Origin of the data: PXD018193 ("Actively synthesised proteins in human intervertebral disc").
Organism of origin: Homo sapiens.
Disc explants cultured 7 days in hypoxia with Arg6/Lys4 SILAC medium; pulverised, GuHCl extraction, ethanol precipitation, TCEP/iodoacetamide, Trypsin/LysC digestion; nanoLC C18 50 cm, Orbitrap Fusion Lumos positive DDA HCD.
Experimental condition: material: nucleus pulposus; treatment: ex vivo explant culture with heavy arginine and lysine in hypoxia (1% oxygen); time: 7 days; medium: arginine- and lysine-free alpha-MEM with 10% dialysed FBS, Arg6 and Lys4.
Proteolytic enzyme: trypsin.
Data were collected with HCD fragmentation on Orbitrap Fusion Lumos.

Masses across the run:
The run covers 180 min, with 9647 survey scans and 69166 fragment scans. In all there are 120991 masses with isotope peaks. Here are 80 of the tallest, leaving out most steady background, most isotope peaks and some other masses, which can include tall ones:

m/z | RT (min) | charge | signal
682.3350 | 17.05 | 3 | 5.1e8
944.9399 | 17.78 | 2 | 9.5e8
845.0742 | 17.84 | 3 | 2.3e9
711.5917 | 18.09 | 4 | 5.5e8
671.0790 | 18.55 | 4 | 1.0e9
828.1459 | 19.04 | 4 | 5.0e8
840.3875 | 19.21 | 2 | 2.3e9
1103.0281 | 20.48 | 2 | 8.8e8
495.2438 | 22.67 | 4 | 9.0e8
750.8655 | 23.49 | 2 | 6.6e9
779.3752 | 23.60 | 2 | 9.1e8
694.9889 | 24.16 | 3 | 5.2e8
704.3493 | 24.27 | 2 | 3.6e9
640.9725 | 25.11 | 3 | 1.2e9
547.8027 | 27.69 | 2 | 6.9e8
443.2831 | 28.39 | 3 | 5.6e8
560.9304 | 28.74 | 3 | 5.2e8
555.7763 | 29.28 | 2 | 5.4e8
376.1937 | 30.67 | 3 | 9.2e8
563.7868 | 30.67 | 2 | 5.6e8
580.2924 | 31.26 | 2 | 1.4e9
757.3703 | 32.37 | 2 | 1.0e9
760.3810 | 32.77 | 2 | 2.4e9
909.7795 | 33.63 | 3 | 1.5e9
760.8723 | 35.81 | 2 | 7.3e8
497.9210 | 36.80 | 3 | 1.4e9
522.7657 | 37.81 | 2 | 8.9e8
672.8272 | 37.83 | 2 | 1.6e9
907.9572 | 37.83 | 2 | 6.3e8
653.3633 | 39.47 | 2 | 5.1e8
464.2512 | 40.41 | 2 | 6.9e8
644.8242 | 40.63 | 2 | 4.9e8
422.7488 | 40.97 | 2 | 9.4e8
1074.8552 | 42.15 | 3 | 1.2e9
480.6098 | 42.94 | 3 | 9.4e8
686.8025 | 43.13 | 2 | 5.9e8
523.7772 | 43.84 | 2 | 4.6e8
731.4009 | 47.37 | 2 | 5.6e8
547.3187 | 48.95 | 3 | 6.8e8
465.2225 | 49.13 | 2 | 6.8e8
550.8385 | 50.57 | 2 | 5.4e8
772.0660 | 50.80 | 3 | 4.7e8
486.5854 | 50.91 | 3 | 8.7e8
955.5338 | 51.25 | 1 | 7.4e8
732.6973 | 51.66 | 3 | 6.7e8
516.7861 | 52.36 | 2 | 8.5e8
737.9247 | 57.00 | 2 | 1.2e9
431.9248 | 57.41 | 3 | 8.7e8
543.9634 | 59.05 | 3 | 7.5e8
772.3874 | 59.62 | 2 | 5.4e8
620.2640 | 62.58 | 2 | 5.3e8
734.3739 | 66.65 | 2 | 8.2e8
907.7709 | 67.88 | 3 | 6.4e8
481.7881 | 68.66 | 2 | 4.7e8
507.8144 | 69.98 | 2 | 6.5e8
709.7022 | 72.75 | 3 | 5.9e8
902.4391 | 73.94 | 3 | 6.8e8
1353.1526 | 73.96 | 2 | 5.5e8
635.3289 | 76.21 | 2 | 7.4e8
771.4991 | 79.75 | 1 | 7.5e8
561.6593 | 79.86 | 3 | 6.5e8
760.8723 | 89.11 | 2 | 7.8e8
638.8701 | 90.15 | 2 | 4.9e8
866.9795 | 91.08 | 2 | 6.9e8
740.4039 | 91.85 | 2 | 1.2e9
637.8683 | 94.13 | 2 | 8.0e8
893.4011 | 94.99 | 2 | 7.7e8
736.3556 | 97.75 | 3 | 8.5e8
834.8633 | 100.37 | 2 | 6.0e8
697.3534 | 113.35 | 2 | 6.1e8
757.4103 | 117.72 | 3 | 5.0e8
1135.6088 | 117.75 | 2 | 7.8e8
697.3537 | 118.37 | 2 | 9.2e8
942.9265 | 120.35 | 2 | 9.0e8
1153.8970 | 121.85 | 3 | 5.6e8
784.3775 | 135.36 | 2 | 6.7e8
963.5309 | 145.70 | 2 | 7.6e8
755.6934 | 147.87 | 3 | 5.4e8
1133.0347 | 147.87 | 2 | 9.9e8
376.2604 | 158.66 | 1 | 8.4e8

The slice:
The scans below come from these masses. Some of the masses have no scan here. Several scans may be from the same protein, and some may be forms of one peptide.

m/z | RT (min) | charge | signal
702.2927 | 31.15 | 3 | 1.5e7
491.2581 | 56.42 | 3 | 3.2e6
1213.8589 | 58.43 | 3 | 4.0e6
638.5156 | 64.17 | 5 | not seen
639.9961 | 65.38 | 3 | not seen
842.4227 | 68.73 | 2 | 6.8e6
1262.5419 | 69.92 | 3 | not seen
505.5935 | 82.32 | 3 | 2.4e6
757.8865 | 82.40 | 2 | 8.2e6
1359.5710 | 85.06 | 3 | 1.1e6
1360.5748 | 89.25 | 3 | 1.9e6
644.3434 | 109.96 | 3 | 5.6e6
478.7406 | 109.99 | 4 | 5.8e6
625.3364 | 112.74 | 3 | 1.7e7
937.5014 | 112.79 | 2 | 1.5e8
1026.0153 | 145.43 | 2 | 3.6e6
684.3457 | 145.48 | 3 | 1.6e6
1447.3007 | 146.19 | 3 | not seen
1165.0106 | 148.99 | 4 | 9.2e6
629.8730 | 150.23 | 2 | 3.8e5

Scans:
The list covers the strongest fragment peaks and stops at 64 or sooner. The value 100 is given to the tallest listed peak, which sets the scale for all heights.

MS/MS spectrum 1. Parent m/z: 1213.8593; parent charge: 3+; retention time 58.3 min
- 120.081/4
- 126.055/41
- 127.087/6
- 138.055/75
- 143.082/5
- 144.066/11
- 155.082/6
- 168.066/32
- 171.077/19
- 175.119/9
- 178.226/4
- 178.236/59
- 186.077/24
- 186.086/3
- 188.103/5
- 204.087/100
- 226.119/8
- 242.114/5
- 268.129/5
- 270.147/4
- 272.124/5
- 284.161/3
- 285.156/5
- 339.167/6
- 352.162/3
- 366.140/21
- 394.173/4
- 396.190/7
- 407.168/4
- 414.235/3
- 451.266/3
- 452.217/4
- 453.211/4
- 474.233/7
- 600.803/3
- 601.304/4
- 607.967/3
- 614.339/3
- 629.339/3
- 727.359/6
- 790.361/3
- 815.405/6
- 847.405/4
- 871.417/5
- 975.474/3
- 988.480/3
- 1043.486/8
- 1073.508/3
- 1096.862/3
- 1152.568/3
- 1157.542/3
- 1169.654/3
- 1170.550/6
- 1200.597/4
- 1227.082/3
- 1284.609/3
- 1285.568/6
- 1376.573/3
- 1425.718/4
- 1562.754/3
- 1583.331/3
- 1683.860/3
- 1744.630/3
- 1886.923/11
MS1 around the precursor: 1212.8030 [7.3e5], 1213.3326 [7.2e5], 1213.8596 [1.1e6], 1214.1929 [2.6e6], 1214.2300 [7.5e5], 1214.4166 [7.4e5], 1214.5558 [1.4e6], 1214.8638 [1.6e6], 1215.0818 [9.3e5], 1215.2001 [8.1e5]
Call: LANLTQGEDQYYLR, glycosylated (about 1956 Da of glycan, composition uncertain) (90%)
Peak labels: 175.119: y1, 451.266: y3, 614.339: y4, 1043.486: y8, 138.055: ox HexNAc fragment, 144.066: ox HexNAc fragment, 168.066: ox HexNAc-2H2O, 186.077: ox HexNAc-H2O, 204.087: ox HexNAc, 366.140: ox HexHexNAc, 1683.860: Y0, 1886.923: Y1, 186.086: int(AN)

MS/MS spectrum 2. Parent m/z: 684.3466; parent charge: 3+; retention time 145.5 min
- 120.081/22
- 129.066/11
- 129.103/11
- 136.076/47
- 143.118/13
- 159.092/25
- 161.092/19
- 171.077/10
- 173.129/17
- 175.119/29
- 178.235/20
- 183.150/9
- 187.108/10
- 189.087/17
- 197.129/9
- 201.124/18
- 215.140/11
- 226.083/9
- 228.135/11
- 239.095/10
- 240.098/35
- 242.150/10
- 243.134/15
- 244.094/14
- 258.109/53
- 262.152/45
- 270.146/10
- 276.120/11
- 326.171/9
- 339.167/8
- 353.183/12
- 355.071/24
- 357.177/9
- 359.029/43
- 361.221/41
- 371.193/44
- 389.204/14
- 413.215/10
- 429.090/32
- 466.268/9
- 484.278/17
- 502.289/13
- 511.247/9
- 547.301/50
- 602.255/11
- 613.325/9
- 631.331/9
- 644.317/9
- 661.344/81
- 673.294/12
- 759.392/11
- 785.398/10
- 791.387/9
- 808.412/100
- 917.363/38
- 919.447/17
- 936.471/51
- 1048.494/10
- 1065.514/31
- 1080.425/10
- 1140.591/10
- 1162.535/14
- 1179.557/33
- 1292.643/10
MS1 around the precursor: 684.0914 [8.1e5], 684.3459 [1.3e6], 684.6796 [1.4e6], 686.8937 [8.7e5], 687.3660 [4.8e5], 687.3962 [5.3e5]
Call: TSSLLEQLNEQFNWVSR (99%)
Peak labels: 175.119: y1, 262.152: y2, 361.221: y3, 547.301: y4, 661.344: y5, 808.412: y6, 936.471: y7, 1065.514: y8, 1179.557: y9, 1292.643: y10, 189.087: b2, 276.120: b3, 389.204: b4, 502.289: b5, 631.331: b6, 759.392: b7, 644.317: y5-NH3, 791.387: y6-NH3, 919.447: y7-NH3, 1048.494: y8-NH3, 1162.535: y9-NH3, 171.077: b2-H2O, 258.109: b3-H2O, 371.193: b4-H2O, 484.278: b5-H2O, 613.325: b6-H2O, 161.092: a2, 173.129: int(SL-CO), 187.108: int(VS), 201.124: int(SL), 215.140: int(LE-CO), 226.083: int(NE-H2O), 228.135: int(LN), 242.150: int(QL), 243.134: int(LE), 244.094: int(NE), 339.167: int(LNE-H2O), 357.177: int(LNE), 120.081: Imm-F, 159.092: Imm-W

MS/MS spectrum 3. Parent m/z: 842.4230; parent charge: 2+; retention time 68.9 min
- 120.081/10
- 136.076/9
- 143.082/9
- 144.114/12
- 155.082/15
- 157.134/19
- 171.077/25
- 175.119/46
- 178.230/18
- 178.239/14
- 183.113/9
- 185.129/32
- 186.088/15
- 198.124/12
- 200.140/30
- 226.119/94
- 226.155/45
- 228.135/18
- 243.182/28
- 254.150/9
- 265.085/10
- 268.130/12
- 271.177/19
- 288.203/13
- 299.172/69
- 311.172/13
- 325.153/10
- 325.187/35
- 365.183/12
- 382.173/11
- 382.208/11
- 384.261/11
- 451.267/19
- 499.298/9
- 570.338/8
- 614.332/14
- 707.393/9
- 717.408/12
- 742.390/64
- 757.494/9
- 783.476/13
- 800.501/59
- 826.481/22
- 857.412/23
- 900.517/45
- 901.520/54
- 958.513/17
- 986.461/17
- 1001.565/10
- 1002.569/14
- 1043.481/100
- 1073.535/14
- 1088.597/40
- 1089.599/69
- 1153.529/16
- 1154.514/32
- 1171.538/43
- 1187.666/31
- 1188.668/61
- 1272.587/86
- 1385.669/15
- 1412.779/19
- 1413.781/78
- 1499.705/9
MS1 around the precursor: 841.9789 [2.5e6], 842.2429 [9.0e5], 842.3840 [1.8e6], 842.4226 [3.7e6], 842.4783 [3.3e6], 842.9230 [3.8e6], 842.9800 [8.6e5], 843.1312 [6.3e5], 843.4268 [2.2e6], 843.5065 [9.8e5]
Call: LANLTQGEDQYYLR (99%)
Peak labels: 175.119: y1, 288.203: y2, 451.267: y3, 614.332: y4, 742.390: y5, 857.412: y6, 986.461: y7, 1043.481: y8, 1171.538: y9, 1272.587: y10, 1385.669: y11, 1499.705: y12, 185.129: b2, 299.172: b3, 1153.529: y9-H2O, 1154.514: y9-NH3, 157.134: a2, 271.177: a3, 136.076: Imm-Y

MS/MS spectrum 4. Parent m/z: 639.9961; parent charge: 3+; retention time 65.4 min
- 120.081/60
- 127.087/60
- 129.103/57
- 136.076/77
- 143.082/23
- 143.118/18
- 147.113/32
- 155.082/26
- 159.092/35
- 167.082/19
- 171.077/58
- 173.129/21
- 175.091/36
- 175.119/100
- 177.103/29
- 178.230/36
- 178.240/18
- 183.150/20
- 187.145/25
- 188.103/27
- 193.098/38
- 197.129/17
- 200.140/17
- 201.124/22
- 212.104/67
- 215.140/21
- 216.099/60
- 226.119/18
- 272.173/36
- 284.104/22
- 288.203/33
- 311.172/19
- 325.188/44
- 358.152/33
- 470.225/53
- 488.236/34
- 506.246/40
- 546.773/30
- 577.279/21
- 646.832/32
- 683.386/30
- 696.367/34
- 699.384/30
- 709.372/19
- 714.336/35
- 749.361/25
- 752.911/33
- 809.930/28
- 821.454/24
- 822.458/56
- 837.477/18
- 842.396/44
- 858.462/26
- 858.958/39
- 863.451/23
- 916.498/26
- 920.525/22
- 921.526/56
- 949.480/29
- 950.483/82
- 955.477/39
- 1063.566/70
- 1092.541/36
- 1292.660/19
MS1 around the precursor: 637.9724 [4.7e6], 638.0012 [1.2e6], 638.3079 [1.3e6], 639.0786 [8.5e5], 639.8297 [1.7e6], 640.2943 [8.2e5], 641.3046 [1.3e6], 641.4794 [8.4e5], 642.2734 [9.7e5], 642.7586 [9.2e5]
Call: AMPNLVSLHLQHC(cam)Q(deam)IR (99%)
Peak labels: 175.119: y1, 288.203: y2, 577.279: y4, 714.336: y5, 842.396: y6, 955.477: y7, 1092.541: y8, 546.773: y8++, 1292.660: y10, 646.832: y10++, 696.367: y11++, 752.911: y12++, 809.930: y13++, 858.462: y14++, 175.091: a2, 325.188: int(PNL), 858.958: y14++ M+1

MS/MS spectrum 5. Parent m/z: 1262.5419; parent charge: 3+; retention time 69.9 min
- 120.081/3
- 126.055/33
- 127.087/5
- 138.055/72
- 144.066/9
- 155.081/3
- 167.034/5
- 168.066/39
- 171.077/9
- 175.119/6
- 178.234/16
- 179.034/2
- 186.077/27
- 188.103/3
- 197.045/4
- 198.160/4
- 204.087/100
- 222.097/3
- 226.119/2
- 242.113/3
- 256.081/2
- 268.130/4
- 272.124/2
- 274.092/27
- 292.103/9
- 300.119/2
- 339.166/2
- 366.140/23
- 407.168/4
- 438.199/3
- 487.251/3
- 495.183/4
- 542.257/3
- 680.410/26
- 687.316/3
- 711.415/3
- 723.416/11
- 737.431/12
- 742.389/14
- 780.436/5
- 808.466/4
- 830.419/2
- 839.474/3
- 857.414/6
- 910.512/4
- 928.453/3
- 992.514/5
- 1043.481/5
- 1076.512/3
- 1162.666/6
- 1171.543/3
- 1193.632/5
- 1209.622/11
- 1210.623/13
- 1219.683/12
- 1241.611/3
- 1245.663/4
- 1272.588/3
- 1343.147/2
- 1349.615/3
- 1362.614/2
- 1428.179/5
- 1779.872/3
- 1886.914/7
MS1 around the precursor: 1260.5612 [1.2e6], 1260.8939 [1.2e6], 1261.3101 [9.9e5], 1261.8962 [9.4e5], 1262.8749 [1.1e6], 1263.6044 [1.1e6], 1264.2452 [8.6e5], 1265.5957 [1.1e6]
Call: unassigned

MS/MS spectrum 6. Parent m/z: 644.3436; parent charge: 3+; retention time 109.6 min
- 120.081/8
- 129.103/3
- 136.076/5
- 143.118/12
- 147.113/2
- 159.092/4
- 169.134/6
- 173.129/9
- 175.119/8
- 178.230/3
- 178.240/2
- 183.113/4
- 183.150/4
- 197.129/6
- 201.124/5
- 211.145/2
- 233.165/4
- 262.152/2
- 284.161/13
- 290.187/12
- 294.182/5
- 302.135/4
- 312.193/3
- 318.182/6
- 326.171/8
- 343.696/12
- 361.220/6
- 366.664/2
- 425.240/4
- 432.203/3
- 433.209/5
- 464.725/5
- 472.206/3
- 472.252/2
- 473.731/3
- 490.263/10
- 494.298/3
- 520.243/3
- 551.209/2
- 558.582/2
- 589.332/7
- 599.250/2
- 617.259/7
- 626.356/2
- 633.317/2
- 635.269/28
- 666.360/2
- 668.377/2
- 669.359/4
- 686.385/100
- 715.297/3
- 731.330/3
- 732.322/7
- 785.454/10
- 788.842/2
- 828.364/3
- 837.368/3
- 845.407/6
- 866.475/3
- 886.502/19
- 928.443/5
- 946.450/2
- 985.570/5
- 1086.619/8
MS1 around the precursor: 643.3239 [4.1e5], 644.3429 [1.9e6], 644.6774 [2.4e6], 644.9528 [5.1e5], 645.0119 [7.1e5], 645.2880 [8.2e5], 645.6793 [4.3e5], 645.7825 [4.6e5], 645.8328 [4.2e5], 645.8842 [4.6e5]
Call: (cam)-LFDSDPITVTVPVEVSR (75%)
Peak labels: 175.119: y1, 262.152: y2, 361.220: y3, 490.263: y4, 589.332: y5, 686.385: y6, 343.696: y6++, 785.454: y7, 886.502: y8, 985.570: y9, 1086.619: y10, 318.182: b2, 433.209: b3, 520.243: b4, 635.269: b5, 732.322: b6, 845.407: b7, 946.450: b8, 472.252: y4-H2O, 668.377: y6-H2O, 669.359: y6-NH3, 617.259: b5-H2O, 928.443: b8-H2O, 143.118: a1, 290.187: a2, 169.134: int(VP-CO), 173.129: int(TV-CO), 183.113: int(TV-H2O), 183.150: int(PI-CO), 197.129: int(VP), 201.124: int(TV), 211.145: int(PI), 294.182: int(PIT-H2O), 312.193: int(PIT), 326.171: int(DPI), 425.240: int(VPVE), 120.081: Imm-F

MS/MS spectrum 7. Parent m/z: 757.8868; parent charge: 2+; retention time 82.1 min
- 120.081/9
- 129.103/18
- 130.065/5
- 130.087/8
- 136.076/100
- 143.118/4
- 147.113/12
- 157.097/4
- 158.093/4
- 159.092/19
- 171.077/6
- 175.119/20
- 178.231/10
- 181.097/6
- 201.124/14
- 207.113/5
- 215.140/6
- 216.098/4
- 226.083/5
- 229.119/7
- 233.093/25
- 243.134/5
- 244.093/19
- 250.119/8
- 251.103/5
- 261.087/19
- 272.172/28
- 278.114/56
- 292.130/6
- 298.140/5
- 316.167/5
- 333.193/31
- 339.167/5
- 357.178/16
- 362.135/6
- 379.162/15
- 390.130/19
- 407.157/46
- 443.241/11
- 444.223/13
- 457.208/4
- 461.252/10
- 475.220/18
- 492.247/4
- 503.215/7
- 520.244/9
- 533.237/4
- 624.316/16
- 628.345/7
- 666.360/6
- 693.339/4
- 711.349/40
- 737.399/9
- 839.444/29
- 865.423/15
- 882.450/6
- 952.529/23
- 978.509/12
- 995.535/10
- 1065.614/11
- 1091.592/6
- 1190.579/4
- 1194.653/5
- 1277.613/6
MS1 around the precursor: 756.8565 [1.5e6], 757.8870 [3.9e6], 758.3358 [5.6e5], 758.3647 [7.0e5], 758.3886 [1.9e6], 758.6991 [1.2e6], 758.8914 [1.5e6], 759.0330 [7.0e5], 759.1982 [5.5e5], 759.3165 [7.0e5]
Call: YNELLK(carb)SYQWK (90%)
Peak labels: 147.113: y1, 333.193: y2, 461.252: y3, 624.316: y4, 711.349: y5, 882.450: y6, 995.535: y7, 278.114: b2, 407.157: b3, 520.244: b4, 129.103: y1-H2O, 130.087: y1-NH3, 316.167: y2-NH3, 443.241: y3-H2O, 444.223: y3-NH3, 693.339: y5-H2O, 865.423: y6-NH3, 978.509: y7-NH3, 1091.592: y8-NH3, 261.087: b2-NH3, 390.130: b3-NH3, 503.215: b4-NH3, 250.119: a2, 379.162: a3, 492.247: a4, 215.140: int(EL-CO), 216.098: int(NE-CO), 226.083: int(NE-H2O), 233.093: int(SY-H2O), 243.134: int(EL), 244.093: int(NE), 251.103: int(SY), 292.130: int(YQ), 339.167: int(NEL-H2O), 357.178: int(NEL), 136.076: Imm-Y, 159.092: Imm-W

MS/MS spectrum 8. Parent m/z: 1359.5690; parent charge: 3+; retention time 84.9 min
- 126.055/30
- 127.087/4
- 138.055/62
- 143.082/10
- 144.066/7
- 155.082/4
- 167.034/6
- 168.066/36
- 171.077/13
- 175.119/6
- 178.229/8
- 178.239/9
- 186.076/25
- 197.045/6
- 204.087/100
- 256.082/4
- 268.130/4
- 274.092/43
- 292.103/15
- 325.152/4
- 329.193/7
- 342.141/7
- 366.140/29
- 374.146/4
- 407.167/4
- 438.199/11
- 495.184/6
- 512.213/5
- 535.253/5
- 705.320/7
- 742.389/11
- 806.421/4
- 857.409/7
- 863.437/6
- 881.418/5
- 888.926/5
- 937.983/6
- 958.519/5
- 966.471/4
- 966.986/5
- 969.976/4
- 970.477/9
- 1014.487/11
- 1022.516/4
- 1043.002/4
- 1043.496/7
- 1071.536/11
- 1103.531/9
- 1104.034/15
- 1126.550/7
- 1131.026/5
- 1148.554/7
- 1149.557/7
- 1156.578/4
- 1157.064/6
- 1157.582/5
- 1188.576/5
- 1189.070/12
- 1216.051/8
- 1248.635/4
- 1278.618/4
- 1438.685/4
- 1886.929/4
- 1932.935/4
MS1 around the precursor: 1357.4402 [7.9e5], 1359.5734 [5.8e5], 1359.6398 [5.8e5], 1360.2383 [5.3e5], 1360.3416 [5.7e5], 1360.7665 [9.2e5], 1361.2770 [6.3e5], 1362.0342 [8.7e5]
Call: no confident match

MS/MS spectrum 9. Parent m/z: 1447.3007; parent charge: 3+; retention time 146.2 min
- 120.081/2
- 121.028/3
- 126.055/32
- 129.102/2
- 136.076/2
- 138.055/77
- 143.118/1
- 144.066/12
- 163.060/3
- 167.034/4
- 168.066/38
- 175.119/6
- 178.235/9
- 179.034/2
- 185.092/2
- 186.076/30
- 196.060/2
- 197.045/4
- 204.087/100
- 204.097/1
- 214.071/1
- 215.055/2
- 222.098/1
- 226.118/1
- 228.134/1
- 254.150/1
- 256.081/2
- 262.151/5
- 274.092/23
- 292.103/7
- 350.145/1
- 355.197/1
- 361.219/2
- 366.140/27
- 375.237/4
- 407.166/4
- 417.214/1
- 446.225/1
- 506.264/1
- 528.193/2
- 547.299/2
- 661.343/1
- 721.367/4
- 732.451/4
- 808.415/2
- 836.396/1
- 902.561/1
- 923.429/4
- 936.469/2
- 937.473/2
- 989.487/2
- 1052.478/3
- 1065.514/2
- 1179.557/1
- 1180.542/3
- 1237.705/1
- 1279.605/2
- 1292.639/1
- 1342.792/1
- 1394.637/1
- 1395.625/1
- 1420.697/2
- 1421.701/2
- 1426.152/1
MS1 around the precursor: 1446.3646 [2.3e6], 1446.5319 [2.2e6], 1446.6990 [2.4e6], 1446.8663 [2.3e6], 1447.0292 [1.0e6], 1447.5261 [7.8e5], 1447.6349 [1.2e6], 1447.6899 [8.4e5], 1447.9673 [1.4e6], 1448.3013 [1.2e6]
Call: not identified

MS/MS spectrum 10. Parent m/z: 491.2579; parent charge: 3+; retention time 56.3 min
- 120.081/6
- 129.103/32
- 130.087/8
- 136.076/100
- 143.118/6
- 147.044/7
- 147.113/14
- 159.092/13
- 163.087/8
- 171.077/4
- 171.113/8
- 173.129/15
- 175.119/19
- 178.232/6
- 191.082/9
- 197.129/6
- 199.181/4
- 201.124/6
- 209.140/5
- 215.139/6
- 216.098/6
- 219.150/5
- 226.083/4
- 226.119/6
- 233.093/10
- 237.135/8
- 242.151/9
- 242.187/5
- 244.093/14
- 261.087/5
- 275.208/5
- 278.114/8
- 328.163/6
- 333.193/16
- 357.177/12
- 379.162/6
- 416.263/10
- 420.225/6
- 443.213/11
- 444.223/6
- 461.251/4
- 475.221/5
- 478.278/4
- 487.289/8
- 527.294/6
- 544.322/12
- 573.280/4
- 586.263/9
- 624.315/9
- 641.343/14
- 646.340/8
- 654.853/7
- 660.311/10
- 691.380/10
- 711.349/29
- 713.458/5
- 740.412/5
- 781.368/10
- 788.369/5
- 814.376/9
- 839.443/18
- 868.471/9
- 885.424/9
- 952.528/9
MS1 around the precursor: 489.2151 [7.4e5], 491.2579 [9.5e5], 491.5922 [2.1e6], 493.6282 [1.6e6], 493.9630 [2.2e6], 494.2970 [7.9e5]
Relative to scan 7, the neutral mass is about 43.01 Da lighter. Recurring here: scan 7's b2, y1, y2, y3, y4 and y5. Shifted by that mass: scan 7's y6 to 839.443, y7 to 952.528.
Call: YNELLKSYQWK (99%)
Peak labels: 147.113: y1, 333.193: y2, 461.251: y3, 624.315: y4, 711.349: y5, 839.443: y6, 420.225: y6++, 952.528: y7, 654.853: y10++, 278.114: b2, 129.103: y1-H2O, 130.087: y1-NH3, 444.223: y3-NH3, 646.340: y10-NH3++, 261.087: b2-NH3, 379.162: a3, 216.098: int(NE-CO), 226.083: int(NE-H2O), 242.187: int(LK), 244.093: int(NE), 357.177: int(NEL), 136.076: Imm-Y, 159.092: Imm-W

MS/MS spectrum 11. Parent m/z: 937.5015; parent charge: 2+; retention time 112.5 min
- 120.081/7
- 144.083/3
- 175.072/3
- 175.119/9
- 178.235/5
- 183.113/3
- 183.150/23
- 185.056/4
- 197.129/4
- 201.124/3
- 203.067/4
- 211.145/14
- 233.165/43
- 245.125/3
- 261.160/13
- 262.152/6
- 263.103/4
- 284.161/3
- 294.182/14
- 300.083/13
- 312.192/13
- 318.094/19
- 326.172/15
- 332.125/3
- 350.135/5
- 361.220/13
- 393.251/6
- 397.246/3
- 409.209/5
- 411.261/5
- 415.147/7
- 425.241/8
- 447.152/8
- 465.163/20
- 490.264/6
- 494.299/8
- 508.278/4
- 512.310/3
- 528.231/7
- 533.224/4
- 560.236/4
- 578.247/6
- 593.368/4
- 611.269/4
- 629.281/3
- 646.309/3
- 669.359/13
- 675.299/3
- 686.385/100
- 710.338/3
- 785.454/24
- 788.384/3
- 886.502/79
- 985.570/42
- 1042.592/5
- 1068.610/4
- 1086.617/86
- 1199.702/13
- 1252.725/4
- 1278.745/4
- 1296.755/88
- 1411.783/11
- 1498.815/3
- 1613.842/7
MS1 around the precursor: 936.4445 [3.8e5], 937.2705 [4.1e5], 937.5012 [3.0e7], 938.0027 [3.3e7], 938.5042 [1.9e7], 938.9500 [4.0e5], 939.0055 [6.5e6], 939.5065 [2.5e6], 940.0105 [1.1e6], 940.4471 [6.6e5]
Call: LFDSDPITVTVPVEVSR (99%)
Peak labels: 175.119: y1, 262.152: y2, 361.220: y3, 490.264: y4, 686.385: y6, 785.454: y7, 886.502: y8, 985.570: y9, 1086.617: y10, 1199.702: y11, 1296.755: y12, 1411.783: y13, 1498.815: y14, 1613.842: y15, 261.160: b2, 578.247: b5, 675.299: b6, 788.384: b7, 245.125: y2-NH3, 669.359: y6-NH3, 1068.610: y10-H2O, 1278.745: y12-H2O, 560.236: b5-H2O, 233.165: a2, 175.072: int(DS-CO), 183.113: int(TV-H2O), 183.150: int(PI-CO), 185.056: int(DS-H2O), 197.129: int(VP), 201.124: int(TV), 203.067: int(DS), 211.145: int(PI), 263.103: int(FD), 294.182: int(PIT-H2O), 300.083: int(DSD-H2O), 312.192: int(PIT), 318.094: int(DSD), 326.172: int(DPI), 332.125: int(FDS-H2O), 350.135: int(FDS), 397.246: int(VTVP), 411.261: int(PITV), 415.147: int(DSDP), 425.241: int(VPVE), 465.163: int(FDSD), 512.310: int(PITVT), 120.081: Imm-F

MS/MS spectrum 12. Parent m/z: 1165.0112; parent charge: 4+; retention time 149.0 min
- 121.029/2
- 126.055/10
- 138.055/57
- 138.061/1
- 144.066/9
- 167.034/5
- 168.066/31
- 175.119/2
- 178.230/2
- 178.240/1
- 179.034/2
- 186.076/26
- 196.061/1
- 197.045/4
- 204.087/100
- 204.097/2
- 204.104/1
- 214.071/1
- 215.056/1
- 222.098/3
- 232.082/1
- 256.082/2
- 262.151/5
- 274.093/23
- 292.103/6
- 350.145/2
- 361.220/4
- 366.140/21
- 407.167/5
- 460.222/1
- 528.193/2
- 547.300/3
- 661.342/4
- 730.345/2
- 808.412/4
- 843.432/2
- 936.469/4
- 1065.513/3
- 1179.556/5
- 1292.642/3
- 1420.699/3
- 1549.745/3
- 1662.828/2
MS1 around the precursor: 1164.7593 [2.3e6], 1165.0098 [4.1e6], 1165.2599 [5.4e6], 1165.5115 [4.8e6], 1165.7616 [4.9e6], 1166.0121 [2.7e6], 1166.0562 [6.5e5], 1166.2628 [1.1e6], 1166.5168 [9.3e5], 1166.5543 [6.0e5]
Call: no confident match

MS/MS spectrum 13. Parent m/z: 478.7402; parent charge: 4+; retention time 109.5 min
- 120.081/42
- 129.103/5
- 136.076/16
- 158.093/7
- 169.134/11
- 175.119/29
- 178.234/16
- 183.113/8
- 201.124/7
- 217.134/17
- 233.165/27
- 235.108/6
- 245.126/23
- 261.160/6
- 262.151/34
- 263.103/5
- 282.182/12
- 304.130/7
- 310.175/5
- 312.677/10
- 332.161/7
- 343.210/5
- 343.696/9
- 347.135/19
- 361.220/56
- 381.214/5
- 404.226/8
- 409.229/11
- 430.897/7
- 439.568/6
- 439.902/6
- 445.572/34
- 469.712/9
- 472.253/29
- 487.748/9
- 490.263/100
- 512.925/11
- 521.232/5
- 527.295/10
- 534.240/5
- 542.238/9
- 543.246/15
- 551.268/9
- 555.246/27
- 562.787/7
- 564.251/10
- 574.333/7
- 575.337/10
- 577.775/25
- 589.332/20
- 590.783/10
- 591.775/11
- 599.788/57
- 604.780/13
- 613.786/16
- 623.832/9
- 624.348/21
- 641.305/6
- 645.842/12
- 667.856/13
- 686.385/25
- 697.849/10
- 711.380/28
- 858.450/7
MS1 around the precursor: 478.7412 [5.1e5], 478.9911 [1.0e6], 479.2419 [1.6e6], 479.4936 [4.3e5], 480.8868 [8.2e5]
Call: not identified

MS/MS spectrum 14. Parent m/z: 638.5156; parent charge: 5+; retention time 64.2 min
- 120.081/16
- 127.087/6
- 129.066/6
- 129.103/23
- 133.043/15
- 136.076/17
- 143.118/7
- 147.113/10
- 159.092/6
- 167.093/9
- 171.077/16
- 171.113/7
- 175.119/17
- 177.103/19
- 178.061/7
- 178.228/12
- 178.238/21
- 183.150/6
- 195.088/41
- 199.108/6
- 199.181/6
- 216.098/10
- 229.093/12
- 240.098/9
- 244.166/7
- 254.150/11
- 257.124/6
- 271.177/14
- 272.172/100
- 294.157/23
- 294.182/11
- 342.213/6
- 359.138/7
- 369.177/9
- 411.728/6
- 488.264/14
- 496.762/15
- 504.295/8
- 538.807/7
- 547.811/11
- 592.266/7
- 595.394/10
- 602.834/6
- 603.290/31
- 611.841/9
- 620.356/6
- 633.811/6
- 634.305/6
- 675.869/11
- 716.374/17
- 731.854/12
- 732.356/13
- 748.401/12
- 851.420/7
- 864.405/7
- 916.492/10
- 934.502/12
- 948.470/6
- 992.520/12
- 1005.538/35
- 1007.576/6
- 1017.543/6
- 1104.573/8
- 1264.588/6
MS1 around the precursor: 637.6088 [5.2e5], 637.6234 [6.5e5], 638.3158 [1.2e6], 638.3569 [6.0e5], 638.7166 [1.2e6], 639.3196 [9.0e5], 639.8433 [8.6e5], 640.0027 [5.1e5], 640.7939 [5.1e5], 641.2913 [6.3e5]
Call: GHVLFRPTVSQQQSC(cam)PTC(cam)STSLLN(deam)GHFK as its M+1 isotope (90%)
Peak labels: 147.113: y1, 294.182: y2, 488.264: y4, 603.290: y5, 716.374: y6, 916.492: y8, 1017.543: y9, 1104.573: y10, 1264.588: y11, 731.854: y13++, 195.088: b2, 294.157: b3, 1007.576: b9, 504.295: b9++, 547.811: b10++, 611.841: b11++, 675.869: b12++, 129.103: y1-H2O, 538.807: b10-H2O++, 602.834: b11-H2O++, 167.093: a2, 359.138: int(C(cam)PT), 120.081: Imm-F, 133.043: Imm-C(cam), 732.356: y13++ M+1

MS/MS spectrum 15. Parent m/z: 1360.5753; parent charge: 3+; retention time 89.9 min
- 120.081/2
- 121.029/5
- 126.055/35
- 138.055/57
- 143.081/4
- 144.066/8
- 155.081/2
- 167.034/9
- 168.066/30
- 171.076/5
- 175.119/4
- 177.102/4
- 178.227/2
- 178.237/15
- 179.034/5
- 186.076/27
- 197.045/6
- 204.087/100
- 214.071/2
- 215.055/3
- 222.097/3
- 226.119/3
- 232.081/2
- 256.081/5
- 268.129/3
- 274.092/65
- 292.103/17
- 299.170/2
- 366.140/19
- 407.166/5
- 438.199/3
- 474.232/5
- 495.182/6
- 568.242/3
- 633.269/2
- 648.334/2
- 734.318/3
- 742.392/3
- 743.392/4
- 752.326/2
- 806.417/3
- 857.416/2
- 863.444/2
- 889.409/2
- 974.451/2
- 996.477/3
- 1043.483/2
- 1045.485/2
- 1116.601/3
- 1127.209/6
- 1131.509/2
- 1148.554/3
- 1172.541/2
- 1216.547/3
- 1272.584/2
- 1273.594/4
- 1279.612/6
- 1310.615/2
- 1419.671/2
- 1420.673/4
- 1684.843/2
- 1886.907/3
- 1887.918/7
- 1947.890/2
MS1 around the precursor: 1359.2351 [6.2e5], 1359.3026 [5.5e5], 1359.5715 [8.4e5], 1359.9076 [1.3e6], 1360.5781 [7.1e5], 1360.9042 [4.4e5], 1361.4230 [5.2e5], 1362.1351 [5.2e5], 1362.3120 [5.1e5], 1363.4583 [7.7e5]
Call: LANLTQGEDQYYLR plus an N-glycan near 2394 Da; its composition is open, taking the precursor as the M+2 isotope peak (90%)
Peak labels: 175.119: y1, 742.392: y5, 857.416: y6, 1043.483: y8, 1272.584: y10, 299.170: b3, 1216.547: b11-NH3, 138.055: ox HexNAc fragment, 144.066: ox HexNAc fragment, 168.066: ox HexNAc-2H2O, 186.076: ox HexNAc-H2O, 204.087: ox HexNAc, 366.140: ox HexHexNAc, 1045.485: Y2++, 1886.907: Y1, 1273.594: y10 M+1, 1887.918: Y1 M+1

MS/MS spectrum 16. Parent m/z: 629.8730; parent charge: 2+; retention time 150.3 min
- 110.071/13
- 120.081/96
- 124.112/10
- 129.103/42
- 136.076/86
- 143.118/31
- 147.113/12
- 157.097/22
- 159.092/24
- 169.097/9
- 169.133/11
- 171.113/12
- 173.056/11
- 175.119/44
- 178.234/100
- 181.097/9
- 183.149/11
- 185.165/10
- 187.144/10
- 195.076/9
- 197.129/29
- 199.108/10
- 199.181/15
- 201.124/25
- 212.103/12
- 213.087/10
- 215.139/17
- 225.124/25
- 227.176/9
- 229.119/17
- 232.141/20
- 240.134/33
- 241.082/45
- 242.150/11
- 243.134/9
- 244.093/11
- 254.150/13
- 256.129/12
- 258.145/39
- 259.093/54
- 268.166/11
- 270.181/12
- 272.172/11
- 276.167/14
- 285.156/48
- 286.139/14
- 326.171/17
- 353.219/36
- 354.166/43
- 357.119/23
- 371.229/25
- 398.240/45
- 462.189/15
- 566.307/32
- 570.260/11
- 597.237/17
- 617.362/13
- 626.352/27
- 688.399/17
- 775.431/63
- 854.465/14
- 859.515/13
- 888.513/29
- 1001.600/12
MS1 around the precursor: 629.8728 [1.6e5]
Call: (carb)-ITLLSALVETR (80%)
Peak labels: 175.119: y1, 276.167: y2, 617.362: y5, 688.399: y6, 775.431: y7, 888.513: y8, 1001.600: y9, 157.097: b1, 258.145: b2, 371.229: b3, 240.134: b2-H2O, 353.219: b3-H2O, 129.103: a1

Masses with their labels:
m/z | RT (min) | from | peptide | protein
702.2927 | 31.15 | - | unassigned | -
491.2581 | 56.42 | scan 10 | YNELLKSYQWK | CLU
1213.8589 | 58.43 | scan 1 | LANLTQGEDQYYLR, glycosylated (about 1956 Da of glycan, composition uncertain) | CLU
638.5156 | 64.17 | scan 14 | GHVLFRPTVSQQQSC(cam)PTC(cam)STSLLN(deam)GHFK as its M+1 isotope | ITIH1
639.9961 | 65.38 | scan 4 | AMPNLVSLHLQHC(cam)Q(deam)IR | CHAD
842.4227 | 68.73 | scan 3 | LANLTQGEDQYYLR | CLU
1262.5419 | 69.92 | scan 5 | unassigned | -
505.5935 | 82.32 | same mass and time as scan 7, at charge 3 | YNELLK(carb)SYQWK | CLU
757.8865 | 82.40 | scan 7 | YNELLK(carb)SYQWK | CLU
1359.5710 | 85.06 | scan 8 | unassigned | -
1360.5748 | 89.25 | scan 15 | LANLTQGEDQYYLR with an N-glycan of about 2394 Da, composition not settled, taking the precursor as the M+2 isotope peak | CLU
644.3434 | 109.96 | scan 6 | (cam)-LFDSDPITVTVPVEVSR (uncertain) | CLU, if the peptide is right
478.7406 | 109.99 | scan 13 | unassigned | -
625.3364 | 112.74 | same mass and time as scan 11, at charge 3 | LFDSDPITVTVPVEVSR | CLU
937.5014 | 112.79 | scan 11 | LFDSDPITVTVPVEVSR | CLU
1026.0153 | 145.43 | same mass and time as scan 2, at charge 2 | TSSLLEQLNEQFNWVSR | CLU
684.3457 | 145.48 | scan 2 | TSSLLEQLNEQFNWVSR | CLU
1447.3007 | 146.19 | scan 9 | unassigned | -
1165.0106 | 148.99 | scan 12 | unassigned | -
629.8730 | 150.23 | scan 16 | (carb)-ITLLSALVETR (uncertain) | SERPINA3, if the peptide is right

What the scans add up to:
- Scans 1, 2, 3, 7, 10, 11 and 15: 4 peptides of Clusterin (CLU, P10909). These scans cover residues 341-351, 355-385 and 409-425 of its 449 residues. Scan 6 may belong here too.